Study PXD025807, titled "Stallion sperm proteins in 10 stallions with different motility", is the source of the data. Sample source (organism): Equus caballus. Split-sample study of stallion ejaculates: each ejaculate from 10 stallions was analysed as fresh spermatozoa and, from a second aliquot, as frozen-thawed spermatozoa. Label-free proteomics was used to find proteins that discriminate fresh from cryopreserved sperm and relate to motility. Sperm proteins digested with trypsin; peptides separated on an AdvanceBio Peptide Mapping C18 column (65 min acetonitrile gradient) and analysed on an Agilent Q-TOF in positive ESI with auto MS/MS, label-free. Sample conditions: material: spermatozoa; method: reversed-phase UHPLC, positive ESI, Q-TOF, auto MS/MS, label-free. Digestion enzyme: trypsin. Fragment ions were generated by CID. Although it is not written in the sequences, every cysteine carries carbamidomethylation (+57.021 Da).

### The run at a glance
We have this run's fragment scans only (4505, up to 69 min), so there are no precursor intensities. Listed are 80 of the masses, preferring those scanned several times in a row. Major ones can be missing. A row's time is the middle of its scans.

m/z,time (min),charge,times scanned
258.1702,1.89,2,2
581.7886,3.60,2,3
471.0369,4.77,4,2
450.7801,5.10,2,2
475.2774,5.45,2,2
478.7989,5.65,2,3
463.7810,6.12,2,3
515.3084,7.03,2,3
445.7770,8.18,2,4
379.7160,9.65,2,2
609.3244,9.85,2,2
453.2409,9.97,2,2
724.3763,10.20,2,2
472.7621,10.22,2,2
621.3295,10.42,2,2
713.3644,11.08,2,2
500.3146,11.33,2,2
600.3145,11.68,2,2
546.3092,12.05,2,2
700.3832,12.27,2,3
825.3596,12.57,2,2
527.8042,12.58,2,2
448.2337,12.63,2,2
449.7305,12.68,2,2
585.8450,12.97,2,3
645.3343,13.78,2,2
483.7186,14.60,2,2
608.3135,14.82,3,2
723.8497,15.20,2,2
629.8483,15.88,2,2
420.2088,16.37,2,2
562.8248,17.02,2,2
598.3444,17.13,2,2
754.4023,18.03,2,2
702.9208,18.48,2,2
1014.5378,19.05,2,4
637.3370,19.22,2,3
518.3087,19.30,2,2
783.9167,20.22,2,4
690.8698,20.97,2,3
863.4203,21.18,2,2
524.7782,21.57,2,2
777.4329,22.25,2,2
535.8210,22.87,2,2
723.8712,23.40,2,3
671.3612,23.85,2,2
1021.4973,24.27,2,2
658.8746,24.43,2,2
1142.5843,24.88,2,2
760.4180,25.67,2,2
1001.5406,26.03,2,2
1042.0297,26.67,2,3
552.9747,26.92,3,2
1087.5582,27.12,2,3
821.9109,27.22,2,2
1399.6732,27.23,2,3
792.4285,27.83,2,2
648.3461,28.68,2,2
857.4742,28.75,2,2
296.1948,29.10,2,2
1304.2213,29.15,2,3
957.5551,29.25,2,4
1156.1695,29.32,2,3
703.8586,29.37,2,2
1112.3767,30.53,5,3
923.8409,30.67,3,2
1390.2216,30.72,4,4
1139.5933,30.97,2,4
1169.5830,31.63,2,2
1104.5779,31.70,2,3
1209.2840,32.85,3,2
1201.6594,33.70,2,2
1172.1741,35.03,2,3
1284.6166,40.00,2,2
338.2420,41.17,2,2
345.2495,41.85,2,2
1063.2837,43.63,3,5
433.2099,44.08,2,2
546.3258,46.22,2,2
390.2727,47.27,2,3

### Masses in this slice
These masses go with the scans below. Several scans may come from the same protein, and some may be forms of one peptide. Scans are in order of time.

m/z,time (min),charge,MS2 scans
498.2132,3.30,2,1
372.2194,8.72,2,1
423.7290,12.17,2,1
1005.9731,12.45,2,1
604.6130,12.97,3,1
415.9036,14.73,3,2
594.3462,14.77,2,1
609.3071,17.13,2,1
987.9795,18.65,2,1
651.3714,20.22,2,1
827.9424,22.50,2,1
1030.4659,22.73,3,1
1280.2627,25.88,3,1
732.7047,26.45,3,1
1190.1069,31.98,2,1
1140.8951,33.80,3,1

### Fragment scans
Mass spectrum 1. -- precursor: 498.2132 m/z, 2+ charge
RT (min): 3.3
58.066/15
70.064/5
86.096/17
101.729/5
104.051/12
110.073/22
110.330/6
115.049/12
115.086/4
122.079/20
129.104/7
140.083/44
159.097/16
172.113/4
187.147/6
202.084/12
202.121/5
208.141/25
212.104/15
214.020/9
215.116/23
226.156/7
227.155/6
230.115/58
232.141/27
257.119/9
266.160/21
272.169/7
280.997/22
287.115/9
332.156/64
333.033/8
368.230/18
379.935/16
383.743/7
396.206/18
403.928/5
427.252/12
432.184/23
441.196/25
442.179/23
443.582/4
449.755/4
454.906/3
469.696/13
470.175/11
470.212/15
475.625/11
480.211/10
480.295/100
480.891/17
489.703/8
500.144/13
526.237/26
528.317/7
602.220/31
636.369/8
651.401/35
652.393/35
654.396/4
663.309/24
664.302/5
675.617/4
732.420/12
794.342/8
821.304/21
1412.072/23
Annotation: y2 +GR (232.14) | y4 +MY (526.24) | y5 +H (663.31) | y5 2+ (332.16) | y6 +M (794.34) | y7 2+ +S (441.20) | y8 2+ +G (469.70) | b2 +GG (115.05) | b3 +S (202.08) | b5 +MH (470.18) | b8 +MYG (821.30) | y2-NH3 (215.12) | y7-H2O 2+ (432.18) | prec-NH3 2+ (489.70) | imm. M (104.05) | imm. H (110.07)
Best hit: GGSMHMYGR (99%)
Protein: Pyruvate dehydrogenase E1 component subunit alpha (PDHA2, A0A5F5PZG6)

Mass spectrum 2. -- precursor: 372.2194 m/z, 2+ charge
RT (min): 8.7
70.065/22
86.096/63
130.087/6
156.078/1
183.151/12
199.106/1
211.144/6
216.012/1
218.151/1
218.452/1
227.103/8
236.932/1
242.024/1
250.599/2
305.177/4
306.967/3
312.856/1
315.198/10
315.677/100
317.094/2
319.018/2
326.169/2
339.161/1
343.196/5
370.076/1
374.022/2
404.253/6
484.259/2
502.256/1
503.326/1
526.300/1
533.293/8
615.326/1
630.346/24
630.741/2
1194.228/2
Annotation: y2 +AK (218.15) | y3 +S (305.18) | y4 +V (404.25) | y5 +E (533.29) | y6 +P (630.35) | y6 2+ (315.68) | b2 +LP (211.14) | y1-NH3 (130.09) | a2 (183.15) | int. PE (227.10) | int. PEV (326.17) | imm. P (70.07) | imm. L/I (86.10)
Best hit: LPEVSAK (99%)
Protein: A-kinase anchoring protein 4 (AKAP4, F6Y5Z4)

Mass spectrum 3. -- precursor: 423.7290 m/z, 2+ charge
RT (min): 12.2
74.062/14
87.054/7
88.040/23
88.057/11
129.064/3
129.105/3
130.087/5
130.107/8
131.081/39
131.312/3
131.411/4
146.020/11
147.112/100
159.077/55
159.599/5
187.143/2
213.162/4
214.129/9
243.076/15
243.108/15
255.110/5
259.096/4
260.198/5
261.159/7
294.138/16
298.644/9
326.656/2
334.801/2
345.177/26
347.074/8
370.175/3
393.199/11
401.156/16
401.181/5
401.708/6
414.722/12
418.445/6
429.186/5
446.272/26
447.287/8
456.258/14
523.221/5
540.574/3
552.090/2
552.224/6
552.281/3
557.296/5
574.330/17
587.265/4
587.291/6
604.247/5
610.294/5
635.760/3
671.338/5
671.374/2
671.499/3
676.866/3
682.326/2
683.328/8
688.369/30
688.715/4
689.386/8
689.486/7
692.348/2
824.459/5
Annotation: y1 +K (147.11) | y2 +I (260.20) | y3 +W (446.27) | y4 +Q (574.33) | y5 +N (688.37) | b2 +GT (159.08) | b4 +NQ (401.18) | b5 +W (587.27) | y1-NH3 (130.09) | y5-NH3 (671.34) | b3-H2O (255.11) | b6-H2O (682.33) | a2 (131.08) | prec-H2O 2+ (414.72) | int. NQ (243.11) | int. NQW (429.19) | imm. N (87.05)
Best hit: GTNQWIK (98%)
Protein: Pyruvate dehydrogenase E1 component subunit alpha (PDHA2, A0A5F5PZG6)

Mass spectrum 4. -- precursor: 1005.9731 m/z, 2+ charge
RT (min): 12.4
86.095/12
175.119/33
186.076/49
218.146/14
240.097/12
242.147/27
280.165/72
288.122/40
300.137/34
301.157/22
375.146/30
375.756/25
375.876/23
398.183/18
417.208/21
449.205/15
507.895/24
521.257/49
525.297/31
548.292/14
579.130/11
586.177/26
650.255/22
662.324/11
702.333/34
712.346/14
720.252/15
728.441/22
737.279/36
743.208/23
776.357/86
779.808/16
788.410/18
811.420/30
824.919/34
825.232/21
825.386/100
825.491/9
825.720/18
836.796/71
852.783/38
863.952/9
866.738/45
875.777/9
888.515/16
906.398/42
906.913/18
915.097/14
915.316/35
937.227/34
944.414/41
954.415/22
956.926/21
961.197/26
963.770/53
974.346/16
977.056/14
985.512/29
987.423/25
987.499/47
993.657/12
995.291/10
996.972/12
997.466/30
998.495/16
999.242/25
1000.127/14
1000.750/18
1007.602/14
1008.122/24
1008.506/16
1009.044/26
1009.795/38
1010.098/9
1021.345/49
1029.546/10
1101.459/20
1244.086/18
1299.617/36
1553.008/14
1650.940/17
Annotation: y1 +R (175.12) | y5 (650.26) | y6 +S (737.28) | y8 +HL (987.42) | y9 +N (1101.46) | y11 +VV (1299.62) | y13 2+ +HD (776.36) | y15 2+ +YP (906.40) | b6 (712.35) | b7 +V (811.42) | y6-NH3 (720.25) | prec-H2O 2+ (996.97) | prec-NH3 2+ (997.47) | imm. L/I (86.10)
Best hit: AKYPHDVVNHLSCDEAR (99%)
Protein: Sperm acrosome associated 9 (SPACA9, A0A5F5Q2M0)

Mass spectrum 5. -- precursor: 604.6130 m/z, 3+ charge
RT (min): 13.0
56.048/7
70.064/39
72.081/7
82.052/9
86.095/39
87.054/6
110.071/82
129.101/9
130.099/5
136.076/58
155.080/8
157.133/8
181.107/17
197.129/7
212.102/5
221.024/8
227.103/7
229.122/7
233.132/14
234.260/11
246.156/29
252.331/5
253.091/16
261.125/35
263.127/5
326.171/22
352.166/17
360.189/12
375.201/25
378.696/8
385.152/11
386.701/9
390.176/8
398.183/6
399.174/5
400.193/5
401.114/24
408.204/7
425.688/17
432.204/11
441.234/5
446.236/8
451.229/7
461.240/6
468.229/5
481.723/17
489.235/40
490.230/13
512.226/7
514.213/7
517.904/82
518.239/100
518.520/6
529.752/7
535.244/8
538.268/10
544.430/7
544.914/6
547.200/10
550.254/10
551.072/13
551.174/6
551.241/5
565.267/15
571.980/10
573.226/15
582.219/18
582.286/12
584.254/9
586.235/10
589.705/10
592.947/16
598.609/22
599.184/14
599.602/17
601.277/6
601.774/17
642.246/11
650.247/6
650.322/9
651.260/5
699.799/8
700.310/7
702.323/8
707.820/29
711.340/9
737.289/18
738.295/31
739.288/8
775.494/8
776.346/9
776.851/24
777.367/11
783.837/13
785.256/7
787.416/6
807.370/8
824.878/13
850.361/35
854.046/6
Against scan 4, this peptide measures about 199.11 Da lighter. Recurring here: that scan's y5, y6 and y13 2+.
Annotation: y2 +AR (246.16) | y3 +E (375.20) | y4 +D (490.23) | y5 +C (650.25) | y6 +S (737.29) | y7 +L (850.36) | y7 2+ (425.69) | y9 2+ +NH (551.24) | y11 2+ +VV (650.32) | y12 2+ +D (707.82) | y13 2+ +H (776.35) | y13 3+ (517.90) | y14 2+ +P (824.88) | y14 3+ (550.25) | b2 +YP (261.13) | b3 +H (398.18) | b6 +DVV (711.34) | b8 2+ +NH (481.72) | b9 2+ +L (538.27) | b13 2+ (783.84) | b7-H2O (807.37) | b9-NH3 2+ (529.75) | a2 (233.13) | prec-H2O 3+ (598.61) | int. HDVV (451.23) | imm. P (70.06) | imm. V (72.08) | imm. L/I (86.10) | imm. H (110.07) | imm. Y (136.08) | y13 3+ iso1 (518.24)
Best hit: YPHDVVNHLSCDEAR (99%)
Protein: Sperm acrosome associated 9 (SPACA9, A0A5F5Q2M0)

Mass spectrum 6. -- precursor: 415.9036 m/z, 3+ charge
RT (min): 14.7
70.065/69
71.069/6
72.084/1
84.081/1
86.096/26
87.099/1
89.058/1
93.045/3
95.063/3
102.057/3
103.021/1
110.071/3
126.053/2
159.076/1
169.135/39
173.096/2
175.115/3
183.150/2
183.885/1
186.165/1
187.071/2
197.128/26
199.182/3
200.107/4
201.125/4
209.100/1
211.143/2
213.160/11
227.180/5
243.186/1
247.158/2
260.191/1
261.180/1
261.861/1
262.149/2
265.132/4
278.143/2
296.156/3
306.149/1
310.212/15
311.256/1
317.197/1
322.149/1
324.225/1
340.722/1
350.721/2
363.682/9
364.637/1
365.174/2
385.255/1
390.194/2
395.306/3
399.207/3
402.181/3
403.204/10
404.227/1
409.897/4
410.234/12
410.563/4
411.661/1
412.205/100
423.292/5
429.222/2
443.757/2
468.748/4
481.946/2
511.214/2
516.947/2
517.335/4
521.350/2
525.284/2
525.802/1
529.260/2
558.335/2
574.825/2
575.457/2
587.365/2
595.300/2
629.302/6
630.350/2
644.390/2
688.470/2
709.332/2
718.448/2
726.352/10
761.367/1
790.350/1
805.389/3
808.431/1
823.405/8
Annotation: y2 +SR (262.15) | y3 +H (399.21) | y3 2+ (200.11) | y5 +TE (629.30) | y6 +P (726.35) | y6 2+ (363.68) | y7 +P (823.41) | y7 2+ (412.21) | y8 2+ +I (468.75) | y9 2+ +L (525.28) | y10 2+ +V (574.83) | b2 +PV (197.13) | b3 +L (310.21) | b4 +I (423.29) | b7 +PPT (718.45) | y5-H2O 2+ (306.15) | y6-NH3 (709.33) | y7-H2O (805.39) | y7-H2O 2+ (403.20) | a2 (169.14) | prec-H2O 3+ (409.90) | prec-NH3 3+ (410.23) | int. IP-CO (183.15) | int. IP (211.14) | int. VL (213.16) | int. LIP (324.23) | imm. P (70.07) | imm. L/I (86.10) | imm. H (110.07) | imm. P iso1 (71.07) | imm. L/I iso1 (87.10)
Best hit: PVLIPPTEHSR (99%)
Protein: Coiled-coil domain containing 105 (CCDC105, A0A3Q2HKU9)

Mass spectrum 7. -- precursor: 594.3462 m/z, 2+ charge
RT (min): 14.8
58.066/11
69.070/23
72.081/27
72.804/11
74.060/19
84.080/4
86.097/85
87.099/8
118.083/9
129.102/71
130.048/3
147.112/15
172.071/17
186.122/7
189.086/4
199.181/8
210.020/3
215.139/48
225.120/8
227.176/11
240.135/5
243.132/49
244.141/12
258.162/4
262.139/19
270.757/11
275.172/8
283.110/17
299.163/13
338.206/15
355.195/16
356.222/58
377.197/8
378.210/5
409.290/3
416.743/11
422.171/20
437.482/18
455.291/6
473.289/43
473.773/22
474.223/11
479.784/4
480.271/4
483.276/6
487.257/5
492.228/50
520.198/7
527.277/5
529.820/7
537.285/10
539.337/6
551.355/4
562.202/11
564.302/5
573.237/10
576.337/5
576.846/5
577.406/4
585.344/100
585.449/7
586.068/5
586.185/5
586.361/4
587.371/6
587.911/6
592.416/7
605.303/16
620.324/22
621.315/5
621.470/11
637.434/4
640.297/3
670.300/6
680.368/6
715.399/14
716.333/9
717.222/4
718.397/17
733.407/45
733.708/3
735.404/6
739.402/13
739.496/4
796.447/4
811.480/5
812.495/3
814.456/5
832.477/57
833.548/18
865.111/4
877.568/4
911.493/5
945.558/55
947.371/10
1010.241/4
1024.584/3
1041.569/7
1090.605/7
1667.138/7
Annotation: y1 +K (147.11) | y3 +TE (377.20) | y4 +D (492.23) | y5 +K (620.32) | y6 +I (733.41) | y7 +V (832.48) | y7 2+ (416.74) | y8 +I (945.56) | y8 2+ (473.29) | y9 2+ +I (529.82) | b2 +EI (243.13) | b3 +I (356.22) | b4 +V (455.29) | b7 +IKD (811.48) | b9 +TE (1041.57) | y1-H2O (129.10) | y4-H2O (474.22) | y6-H2O (715.40) | y7-H2O (814.46) | b2-H2O (225.12) | b3-H2O (338.21) | a2 (215.14) | prec-H2O 2+ (585.34) | int. II-CO (199.18) | int. II (227.18) | imm. V (72.08) | imm. T (74.06) | imm. K-NH3 (84.08) | imm. L/I (86.10) | imm. L/I iso1 (87.10)
Best hit: EIIVIKDTEK (99%)
Protein: A-kinase anchoring protein 4 (AKAP4, F6Y5Z4)

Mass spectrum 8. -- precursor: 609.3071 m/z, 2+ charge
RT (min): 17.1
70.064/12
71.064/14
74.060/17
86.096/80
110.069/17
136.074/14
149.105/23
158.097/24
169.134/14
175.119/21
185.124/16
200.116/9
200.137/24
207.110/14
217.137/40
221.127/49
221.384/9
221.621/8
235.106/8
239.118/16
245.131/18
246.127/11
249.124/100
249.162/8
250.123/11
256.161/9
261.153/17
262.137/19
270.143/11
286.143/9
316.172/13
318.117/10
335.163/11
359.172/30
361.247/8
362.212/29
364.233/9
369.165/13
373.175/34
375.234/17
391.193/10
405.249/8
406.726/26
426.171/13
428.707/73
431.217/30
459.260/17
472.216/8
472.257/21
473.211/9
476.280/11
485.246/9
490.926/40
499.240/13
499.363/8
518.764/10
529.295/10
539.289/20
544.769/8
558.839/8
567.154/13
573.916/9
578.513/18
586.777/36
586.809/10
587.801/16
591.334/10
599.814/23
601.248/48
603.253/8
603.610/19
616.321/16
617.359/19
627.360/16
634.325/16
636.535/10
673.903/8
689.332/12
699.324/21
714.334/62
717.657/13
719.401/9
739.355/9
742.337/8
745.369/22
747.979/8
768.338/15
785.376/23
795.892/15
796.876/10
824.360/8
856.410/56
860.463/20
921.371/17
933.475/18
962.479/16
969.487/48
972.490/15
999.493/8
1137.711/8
Annotation: y1 +R (175.12) | y3 +HC (472.22) | y4 +E (601.25) | y5 +L (714.33) | y6 +A (785.38) | y7 +A (856.41) | y7 2+ (428.71) | y8 +I (969.49) | y8 2+ (485.25) | b2 +TF (249.12) | b3 +I (362.21) | b6 +AAL (617.36) | y2-NH3 (318.12) | y6-NH3 (768.34) | a1 (74.06) | a2 (221.13) | imm. L/I (86.10) | imm. H (110.07)
Best hit: TFIAALEHCR (99%)
Protein: Sperm acrosome associated 9 (SPACA9, A0A5F5Q2M0)

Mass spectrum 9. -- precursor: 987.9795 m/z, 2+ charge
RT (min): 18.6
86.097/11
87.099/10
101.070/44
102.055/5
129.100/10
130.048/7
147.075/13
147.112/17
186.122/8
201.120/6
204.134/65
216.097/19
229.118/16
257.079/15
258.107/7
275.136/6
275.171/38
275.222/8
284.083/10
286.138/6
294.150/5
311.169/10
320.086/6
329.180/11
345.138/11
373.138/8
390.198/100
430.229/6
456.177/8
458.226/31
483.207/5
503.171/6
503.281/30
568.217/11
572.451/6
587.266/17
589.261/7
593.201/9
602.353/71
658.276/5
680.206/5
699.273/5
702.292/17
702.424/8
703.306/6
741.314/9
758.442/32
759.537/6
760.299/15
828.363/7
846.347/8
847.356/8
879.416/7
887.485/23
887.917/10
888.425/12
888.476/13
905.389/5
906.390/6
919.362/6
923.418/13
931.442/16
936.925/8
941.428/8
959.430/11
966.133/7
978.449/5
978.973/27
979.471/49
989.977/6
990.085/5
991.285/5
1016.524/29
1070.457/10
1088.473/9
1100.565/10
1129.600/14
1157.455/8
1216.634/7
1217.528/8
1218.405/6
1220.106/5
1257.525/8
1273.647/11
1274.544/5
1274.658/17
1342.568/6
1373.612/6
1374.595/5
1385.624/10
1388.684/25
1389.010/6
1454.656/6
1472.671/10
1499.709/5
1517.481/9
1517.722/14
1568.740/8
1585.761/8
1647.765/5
Annotation: y1 +K (147.11) | y2 +G (204.13) | y3 +A (275.17) | y4 +D (390.20) | y5 +I (503.28) | y6 +V (602.35) | y8 +GV (758.44) | y9 +E (887.49) | y10 +E (1016.52) | y11 +L (1129.60) | y12 +S (1216.63) | y13 +G (1273.65) | y14 +D (1388.68) | y15 +E (1517.72) | y17 2+ +QE (887.92) | y18 2+ +S (931.44) | b2 +LS (201.12) | b3 +Q (329.18) | b4 +E (458.23) | b5 +E (587.27) | b6 +D (702.29) | b8 +GS (846.35) | b9 +L (959.43) | b10 +E (1088.47) | b11 +E (1217.53) | b12 +G (1274.54) | b13 +V (1373.61) | b14 +V (1472.67) | b15 +I (1585.76) | y2-H2O (186.12) | y15-H2O (1499.71) | y17-NH3 2+ (879.42) | b3-H2O (311.17) | b7-H2O (741.31) | b9-H2O (941.43) | b10-H2O (1070.46) | b12-NH3 (1257.53) | b14-H2O (1454.66) | b15-NH3 (1568.74) | a4 (430.23) | prec-H2O 2+ (978.97) | prec-NH3 2+ (979.47) | int. SQ (216.10) | int. ID (229.12) | int. QE (258.11) | int. EGV (286.14) | int. SQE (345.14) | imm. L/I (86.10) | imm. Q (101.07) | imm. E (102.06) | b8 iso1 (847.36) | y17 2+ iso1 (888.43) | y13 iso1 (1274.66)
Best hit: LSQEEDGSLEEGVVIDAGK (99%)
Protein: Chromosome 5 C1orf56 homolog (A0A9L0SLJ4)

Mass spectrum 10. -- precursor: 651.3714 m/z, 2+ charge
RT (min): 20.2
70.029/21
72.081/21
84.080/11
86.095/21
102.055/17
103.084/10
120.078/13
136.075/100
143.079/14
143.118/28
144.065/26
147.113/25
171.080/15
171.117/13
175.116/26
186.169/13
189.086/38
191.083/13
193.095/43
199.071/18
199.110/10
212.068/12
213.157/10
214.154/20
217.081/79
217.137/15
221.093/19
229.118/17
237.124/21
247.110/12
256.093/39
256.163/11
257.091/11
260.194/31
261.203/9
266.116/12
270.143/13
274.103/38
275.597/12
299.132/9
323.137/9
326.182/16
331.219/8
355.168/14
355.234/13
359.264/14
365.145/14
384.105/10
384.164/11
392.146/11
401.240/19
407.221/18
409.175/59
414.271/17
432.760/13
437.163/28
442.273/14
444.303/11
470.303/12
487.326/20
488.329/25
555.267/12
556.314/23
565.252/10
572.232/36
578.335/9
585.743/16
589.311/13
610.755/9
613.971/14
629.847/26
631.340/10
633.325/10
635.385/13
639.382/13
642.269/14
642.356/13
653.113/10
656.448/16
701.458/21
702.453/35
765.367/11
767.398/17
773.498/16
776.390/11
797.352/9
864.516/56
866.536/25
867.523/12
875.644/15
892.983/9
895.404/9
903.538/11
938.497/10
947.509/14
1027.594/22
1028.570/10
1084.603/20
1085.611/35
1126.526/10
Annotation: y1 +R (175.12) | y2 +R (331.22) | y3 +L (444.30) | y8 (947.51) | b2 +AA (143.08) | b4 +VL (355.23) | a3 (214.15) | prec-H2O 2+ (642.36) | imm. V (72.08) | imm. L/I (86.10) | imm. E (102.06)
Best hit: AAVLEAMTALRR (90%)
Protein: Delta-aminolevulinic acid dehydratase (ALAD, A0A9L0RDT1)

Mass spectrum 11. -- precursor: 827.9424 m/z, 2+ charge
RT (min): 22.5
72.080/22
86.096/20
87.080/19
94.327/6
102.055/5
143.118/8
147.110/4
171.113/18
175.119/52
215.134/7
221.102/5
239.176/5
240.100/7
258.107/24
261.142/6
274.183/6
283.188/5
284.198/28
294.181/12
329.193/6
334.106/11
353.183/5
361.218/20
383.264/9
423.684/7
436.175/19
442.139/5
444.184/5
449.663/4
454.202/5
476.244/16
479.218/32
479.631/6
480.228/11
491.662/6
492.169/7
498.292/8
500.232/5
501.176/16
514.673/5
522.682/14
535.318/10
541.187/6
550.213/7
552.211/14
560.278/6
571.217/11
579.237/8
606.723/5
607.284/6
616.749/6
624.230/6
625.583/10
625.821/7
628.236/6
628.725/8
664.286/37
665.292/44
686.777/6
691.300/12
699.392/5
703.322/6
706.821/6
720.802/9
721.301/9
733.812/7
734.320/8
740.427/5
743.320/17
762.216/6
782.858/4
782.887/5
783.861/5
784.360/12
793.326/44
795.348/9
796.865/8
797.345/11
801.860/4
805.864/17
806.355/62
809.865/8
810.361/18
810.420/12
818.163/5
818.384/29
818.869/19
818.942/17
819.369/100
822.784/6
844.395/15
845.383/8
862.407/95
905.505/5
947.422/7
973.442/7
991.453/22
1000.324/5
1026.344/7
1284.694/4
Annotation: y1 +K (147.11) | y2 +F (294.18) | y4 +QL (535.32) | y7 +QEL (905.51) | y10 +ELH (1284.69) | y11 2+ +L (699.39) | b2 +EQ (258.11) | b4 +LE (500.23) | b2-H2O (240.10) | b3-H2O (353.18) | a1 (102.06) | prec-H2O 2+ (818.94) | imm. L/I (86.10)
Best hit: EQLELHQELQLFK (90%)
Protein: Coiled-coil domain containing 136 (CCDC136, F6QKD5)

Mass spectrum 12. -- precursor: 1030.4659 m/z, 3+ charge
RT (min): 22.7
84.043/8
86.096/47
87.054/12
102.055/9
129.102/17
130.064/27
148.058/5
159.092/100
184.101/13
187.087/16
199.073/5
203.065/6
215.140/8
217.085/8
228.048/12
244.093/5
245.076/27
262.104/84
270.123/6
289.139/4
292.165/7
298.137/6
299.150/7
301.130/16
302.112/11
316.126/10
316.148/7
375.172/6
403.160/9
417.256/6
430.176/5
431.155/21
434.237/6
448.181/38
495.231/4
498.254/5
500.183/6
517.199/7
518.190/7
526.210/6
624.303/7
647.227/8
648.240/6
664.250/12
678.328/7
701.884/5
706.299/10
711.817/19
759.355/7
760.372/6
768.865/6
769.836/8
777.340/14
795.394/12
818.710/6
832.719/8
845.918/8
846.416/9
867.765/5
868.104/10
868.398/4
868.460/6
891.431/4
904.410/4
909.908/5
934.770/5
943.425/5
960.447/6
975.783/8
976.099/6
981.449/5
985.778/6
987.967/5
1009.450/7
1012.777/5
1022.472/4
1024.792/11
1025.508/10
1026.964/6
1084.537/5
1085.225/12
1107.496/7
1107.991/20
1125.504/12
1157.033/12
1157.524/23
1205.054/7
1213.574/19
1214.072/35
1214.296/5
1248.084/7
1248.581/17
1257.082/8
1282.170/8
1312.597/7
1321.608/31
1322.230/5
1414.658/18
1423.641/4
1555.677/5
Annotation: y1 +E (148.06) | y2 +N (262.10) | y3 +W (448.18) | y5 +SE (664.25) | y6 +L (777.34) | y22 2+ (1248.08) | b2 +YK (292.17) | b5 2+ +DST (298.14) | b7 +SL (795.39) | b10 +DQS (1125.50) | b13 2+ +PAE (711.82) | b20 2+ (1107.50) | b21 2+ +V (1157.03) | b22 2+ +L (1213.57) | b23 2+ +S (1257.08) | b24 2+ +E (1321.61) | b25 2+ +W (1414.66) | y2-H2O (244.09) | y2-NH3 (245.08) | y3-H2O (430.18) | y3-NH3 (431.16) | y5-NH3 (647.23) | b5-H2O 2+ (289.14) | b14-H2O 2+ (759.36) | b22-NH3 2+ (1205.05) | b23-NH3 2+ (1248.58) | b24-H2O 2+ (1312.60) | prec-NH3 3+ (1024.79) | int. DS (203.07) | int. WN (301.13) | int. EW (316.13) | int. SLD (316.15) | int. SEW (403.16) | imm. E-H2O (84.04) | imm. L/I (86.10) | imm. N (87.05) | imm. E (102.06) | imm. W (159.09) | b22 2+ iso1 (1214.07)
Best hit: YKDSTSLDQSPAEIPAHEEDVLSEWNE (90%)
Protein: Sperm acrosome associated 1 (SPACA1, A0A9L0SUM9)

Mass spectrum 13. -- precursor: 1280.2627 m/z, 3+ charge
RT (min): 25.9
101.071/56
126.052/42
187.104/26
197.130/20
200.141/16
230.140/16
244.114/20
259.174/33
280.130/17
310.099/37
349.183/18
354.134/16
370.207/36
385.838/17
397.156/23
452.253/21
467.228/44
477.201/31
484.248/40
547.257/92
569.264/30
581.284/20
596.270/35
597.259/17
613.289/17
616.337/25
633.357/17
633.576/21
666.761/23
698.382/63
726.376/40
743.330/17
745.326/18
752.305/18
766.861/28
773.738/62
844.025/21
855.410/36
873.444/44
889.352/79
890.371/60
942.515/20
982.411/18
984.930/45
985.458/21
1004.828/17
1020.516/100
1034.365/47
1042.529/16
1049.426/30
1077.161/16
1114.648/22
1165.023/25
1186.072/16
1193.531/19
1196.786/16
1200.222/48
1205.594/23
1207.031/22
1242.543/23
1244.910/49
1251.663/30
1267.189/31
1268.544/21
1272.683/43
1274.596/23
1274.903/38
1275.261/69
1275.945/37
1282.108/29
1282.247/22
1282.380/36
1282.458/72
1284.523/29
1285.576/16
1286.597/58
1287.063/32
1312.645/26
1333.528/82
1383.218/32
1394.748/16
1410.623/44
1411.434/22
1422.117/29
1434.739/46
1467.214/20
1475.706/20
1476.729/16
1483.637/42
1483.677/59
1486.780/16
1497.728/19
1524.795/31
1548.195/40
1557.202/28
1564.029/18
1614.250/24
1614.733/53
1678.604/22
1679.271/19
Annotation: y3 +SSR (349.18) | y6 +NCE (752.31) | y7 +H (889.35) | y11 2+ (666.76) | y17 2+ (984.93) | y22 2+ (1242.54) | y26 2+ (1483.68) | y27 2+ +F (1557.20) | b4 (370.21) | b5 +N (484.25) | b6 +E (613.29) | b7 +L (726.38) | b8 +F (873.44) | b9 +F (1020.52) | b27 2+ (1475.71) | y27-H2O 2+ (1548.20) | b5-NH3 (467.23) | b6-NH3 (596.27) | b27-NH3 2+ (1467.21) | a2 (101.07) | a7 (698.38) | prec-NH3 3+ (1274.60)
Best hit: AGLQNELFFTFSVSSIEPEKGPKPCADHNCESSR (90%)
Protein: Zona pellucida binding protein (ZPBP, A0A3Q2GWC0)

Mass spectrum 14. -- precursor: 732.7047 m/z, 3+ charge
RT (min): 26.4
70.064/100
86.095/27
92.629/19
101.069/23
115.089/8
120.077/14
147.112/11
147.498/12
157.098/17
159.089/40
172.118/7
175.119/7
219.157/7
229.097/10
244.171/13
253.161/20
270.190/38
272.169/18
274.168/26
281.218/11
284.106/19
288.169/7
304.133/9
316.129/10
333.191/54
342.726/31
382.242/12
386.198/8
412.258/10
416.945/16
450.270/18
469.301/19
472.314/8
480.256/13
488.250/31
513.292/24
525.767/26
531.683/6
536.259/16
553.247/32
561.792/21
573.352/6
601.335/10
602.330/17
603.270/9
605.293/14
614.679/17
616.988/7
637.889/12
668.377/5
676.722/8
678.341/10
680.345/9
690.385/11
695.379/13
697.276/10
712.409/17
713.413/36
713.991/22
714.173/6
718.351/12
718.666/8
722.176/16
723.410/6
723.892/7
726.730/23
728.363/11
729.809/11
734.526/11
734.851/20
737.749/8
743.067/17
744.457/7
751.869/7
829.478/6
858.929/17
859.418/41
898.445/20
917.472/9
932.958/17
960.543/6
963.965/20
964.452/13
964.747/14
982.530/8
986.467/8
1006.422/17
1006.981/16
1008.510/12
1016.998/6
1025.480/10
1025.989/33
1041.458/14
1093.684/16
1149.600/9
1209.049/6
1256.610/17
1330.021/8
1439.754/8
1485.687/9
Annotation: y1 +K (147.11) | y2 +W (333.19) | y3 +F (480.26) | y7 (898.45) | y11 (1256.61) | y17 2+ (963.97) | b2 +LR (270.19) | b6 (712.41) | b16 2+ (858.93) | b18 2+ +FW (1025.48) | b2-NH3 (253.16) | b3-H2O 2+ (175.12) | b5-H2O 2+ (274.17) | b6-NH3 (695.38) | b18-NH3 2+ (1017.00) | int. PMS (316.13) | int. PSPALD(+21.98) (603.27) | imm. P (70.06) | imm. L/I (86.10) | imm. W (159.09)
Best hit: LRPTPFPMSSPSPALDFWK with a sodium ion in place of a proton (+21.982 Da); the site is not settled (25%)
Protein: Chromosome 5 C1orf56 homolog (A0A9L0SLJ4), if the peptide is right

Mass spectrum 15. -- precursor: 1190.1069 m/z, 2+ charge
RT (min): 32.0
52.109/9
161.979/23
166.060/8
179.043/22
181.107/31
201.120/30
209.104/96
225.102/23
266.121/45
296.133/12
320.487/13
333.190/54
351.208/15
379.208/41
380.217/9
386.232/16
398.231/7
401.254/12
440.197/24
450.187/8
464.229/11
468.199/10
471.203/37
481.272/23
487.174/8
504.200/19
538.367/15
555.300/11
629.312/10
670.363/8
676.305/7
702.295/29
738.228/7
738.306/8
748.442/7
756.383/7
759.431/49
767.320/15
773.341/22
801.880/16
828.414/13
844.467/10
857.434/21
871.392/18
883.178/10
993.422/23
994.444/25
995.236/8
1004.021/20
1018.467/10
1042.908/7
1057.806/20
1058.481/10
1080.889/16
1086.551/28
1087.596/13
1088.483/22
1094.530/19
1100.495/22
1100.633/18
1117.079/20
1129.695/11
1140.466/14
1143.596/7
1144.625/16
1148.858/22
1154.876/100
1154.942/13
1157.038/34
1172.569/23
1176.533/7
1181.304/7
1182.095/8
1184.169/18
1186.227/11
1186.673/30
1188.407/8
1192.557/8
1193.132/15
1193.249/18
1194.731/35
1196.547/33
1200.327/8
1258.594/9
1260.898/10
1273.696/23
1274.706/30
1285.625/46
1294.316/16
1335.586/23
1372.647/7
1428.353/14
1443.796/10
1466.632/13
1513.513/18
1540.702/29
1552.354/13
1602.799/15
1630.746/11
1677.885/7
Annotation: y3 +TGR (333.19) | y7 (759.43) | y10 +QSI (1087.60) | y11 +V (1186.67) | y12 +S (1273.70) | y14 +GL (1443.80) | y16 +AY (1677.89) | b2 +AH (209.10) | b3 +G (266.12) | b4 +L (379.21) | b6 +CY (702.30) | b7 +A (773.34) | b9 +YG (993.42) | y6-NH3 (629.31) | b10-H2O (1088.48) | b15-H2O (1602.80) | b15-H2O 2+ (801.88) | b21-NH3 2+ (1094.53) | a2 (181.11) | int. HGLC (468.20) | y12 iso1 (1274.71)
Best hit: AHGLCYAYGLSVQSILAELTGR (99%)
Protein: Pyruvate dehydrogenase E1 component subunit alpha (PDHA2, A0A5F5PZG6)

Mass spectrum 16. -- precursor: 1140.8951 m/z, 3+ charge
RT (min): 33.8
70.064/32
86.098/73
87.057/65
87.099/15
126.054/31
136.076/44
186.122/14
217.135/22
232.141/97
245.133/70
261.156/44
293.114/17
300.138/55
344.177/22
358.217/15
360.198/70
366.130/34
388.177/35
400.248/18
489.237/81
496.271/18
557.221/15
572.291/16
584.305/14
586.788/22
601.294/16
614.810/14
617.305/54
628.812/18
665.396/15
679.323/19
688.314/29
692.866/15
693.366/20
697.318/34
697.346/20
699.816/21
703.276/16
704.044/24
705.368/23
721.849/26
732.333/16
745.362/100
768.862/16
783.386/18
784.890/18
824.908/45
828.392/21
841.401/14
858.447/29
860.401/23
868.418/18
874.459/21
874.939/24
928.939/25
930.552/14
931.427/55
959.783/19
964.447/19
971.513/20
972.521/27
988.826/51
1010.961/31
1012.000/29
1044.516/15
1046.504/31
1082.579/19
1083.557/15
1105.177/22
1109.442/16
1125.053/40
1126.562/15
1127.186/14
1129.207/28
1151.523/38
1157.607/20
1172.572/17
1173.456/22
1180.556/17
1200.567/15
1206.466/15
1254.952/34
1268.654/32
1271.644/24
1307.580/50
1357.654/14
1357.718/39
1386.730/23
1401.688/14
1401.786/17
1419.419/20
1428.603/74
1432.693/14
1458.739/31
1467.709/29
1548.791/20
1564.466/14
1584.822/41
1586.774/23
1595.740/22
Annotation: y2 +GR (232.14) | y3 +Q (360.20) | y4 +E (489.24) | y5 +Q (617.31) | y6 +Q (745.36) | y7 +L (858.45) | y8 +L (971.51) | y10 2+ +QE (614.81) | y11 +E (1357.65) | y12 +T (1458.74) | y13 +Q (1586.77) | y19 2+ (1125.05) | b2 +MI (245.13) | b3 +I (358.22) | b5 +DQ (601.29) | b6 +M (732.33) | b7 +Q (860.40) | b8 +A (931.43) | b9 +L (1044.52) | b10 +Q (1172.57) | b11 +V (1271.64) | y7-NH3 (841.40) | y9-H2O (1082.58) | y9-NH3 (1083.56) | y13-H2O 2+ (784.89) | y14-H2O 2+ (828.39) | y16-NH3 2+ (928.94) | y20-NH3 2+ (1180.56) | y24-H2O 2+ (1401.69) | a2 (217.14) | imm. L/I (86.10) | imm. Y (136.08)
Best hit: MIIDQMQALQVLYEASQTEQELLQQEQGR (99%)
Protein: Coiled-coil domain containing 136 (CCDC136, F6QKD5)

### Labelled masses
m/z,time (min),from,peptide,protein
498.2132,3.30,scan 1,GGSMHMYGR,PDHA2
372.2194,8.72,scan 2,LPEVSAK,AKAP4
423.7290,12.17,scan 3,GTNQWIK,PDHA2
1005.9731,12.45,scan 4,AKYPHDVVNHLSCDEAR,SPACA9
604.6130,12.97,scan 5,YPHDVVNHLSCDEAR,SPACA9
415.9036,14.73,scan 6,PVLIPPTEHSR,CCDC105
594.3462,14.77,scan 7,EIIVIKDTEK,AKAP4
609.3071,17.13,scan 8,TFIAALEHCR,SPACA9
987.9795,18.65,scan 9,LSQEEDGSLEEGVVIDAGK,Chromosome 5 C1orf56 homolog (A0A9L0SLJ4)
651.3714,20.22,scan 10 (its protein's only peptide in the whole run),AAVLEAMTALRR,ALAD (rests on one peptide)
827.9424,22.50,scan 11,EQLELHQELQLFK,CCDC136
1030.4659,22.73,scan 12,YKDSTSLDQSPAEIPAHEEDVLSEWNE,SPACA1
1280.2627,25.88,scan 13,AGLQNELFFTFSVSSIEPEKGPKPCADHNCESSR,ZPBP
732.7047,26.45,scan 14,LRPTPFPMSSPSPALDFWK with a sodium ion in place of a proton (+21.982 Da) (unlocalised) (only a guess),"Chromosome 5 C1orf56 homolog (A0A9L0SLJ4), if the peptide is right"
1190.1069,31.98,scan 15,AHGLCYAYGLSVQSILAELTGR,PDHA2
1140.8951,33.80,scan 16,MIIDQMQALQVLYEASQTEQELLQQEQGR,CCDC136

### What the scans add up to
- Scans 1, 3 and 15: 3 peptides of Pyruvate dehydrogenase E1 component subunit alpha (PDHA2, A0A5F5PZG6). These scans cover residues 169-190, 199-207 and 428-434 of its 439 residues.
- Scans 2 and 7: 2 peptides of A-kinase anchoring protein 4 (AKAP4, F6Y5Z4). These scans cover residues 70-79 and 798-804 of its 848 residues.
- Scans 4, 5 and 8: 3 peptides of Sperm acrosome associated 9 (SPACA9, A0A5F5Q2M0). These scans cover residues 24-33 and 115-131 of its 168 residues.
- Scans 11 and 16: 2 peptides of Coiled-coil domain containing 136 (CCDC136, F6QKD5). These scans cover residues 688-700 and 729-757 of its 1266 residues.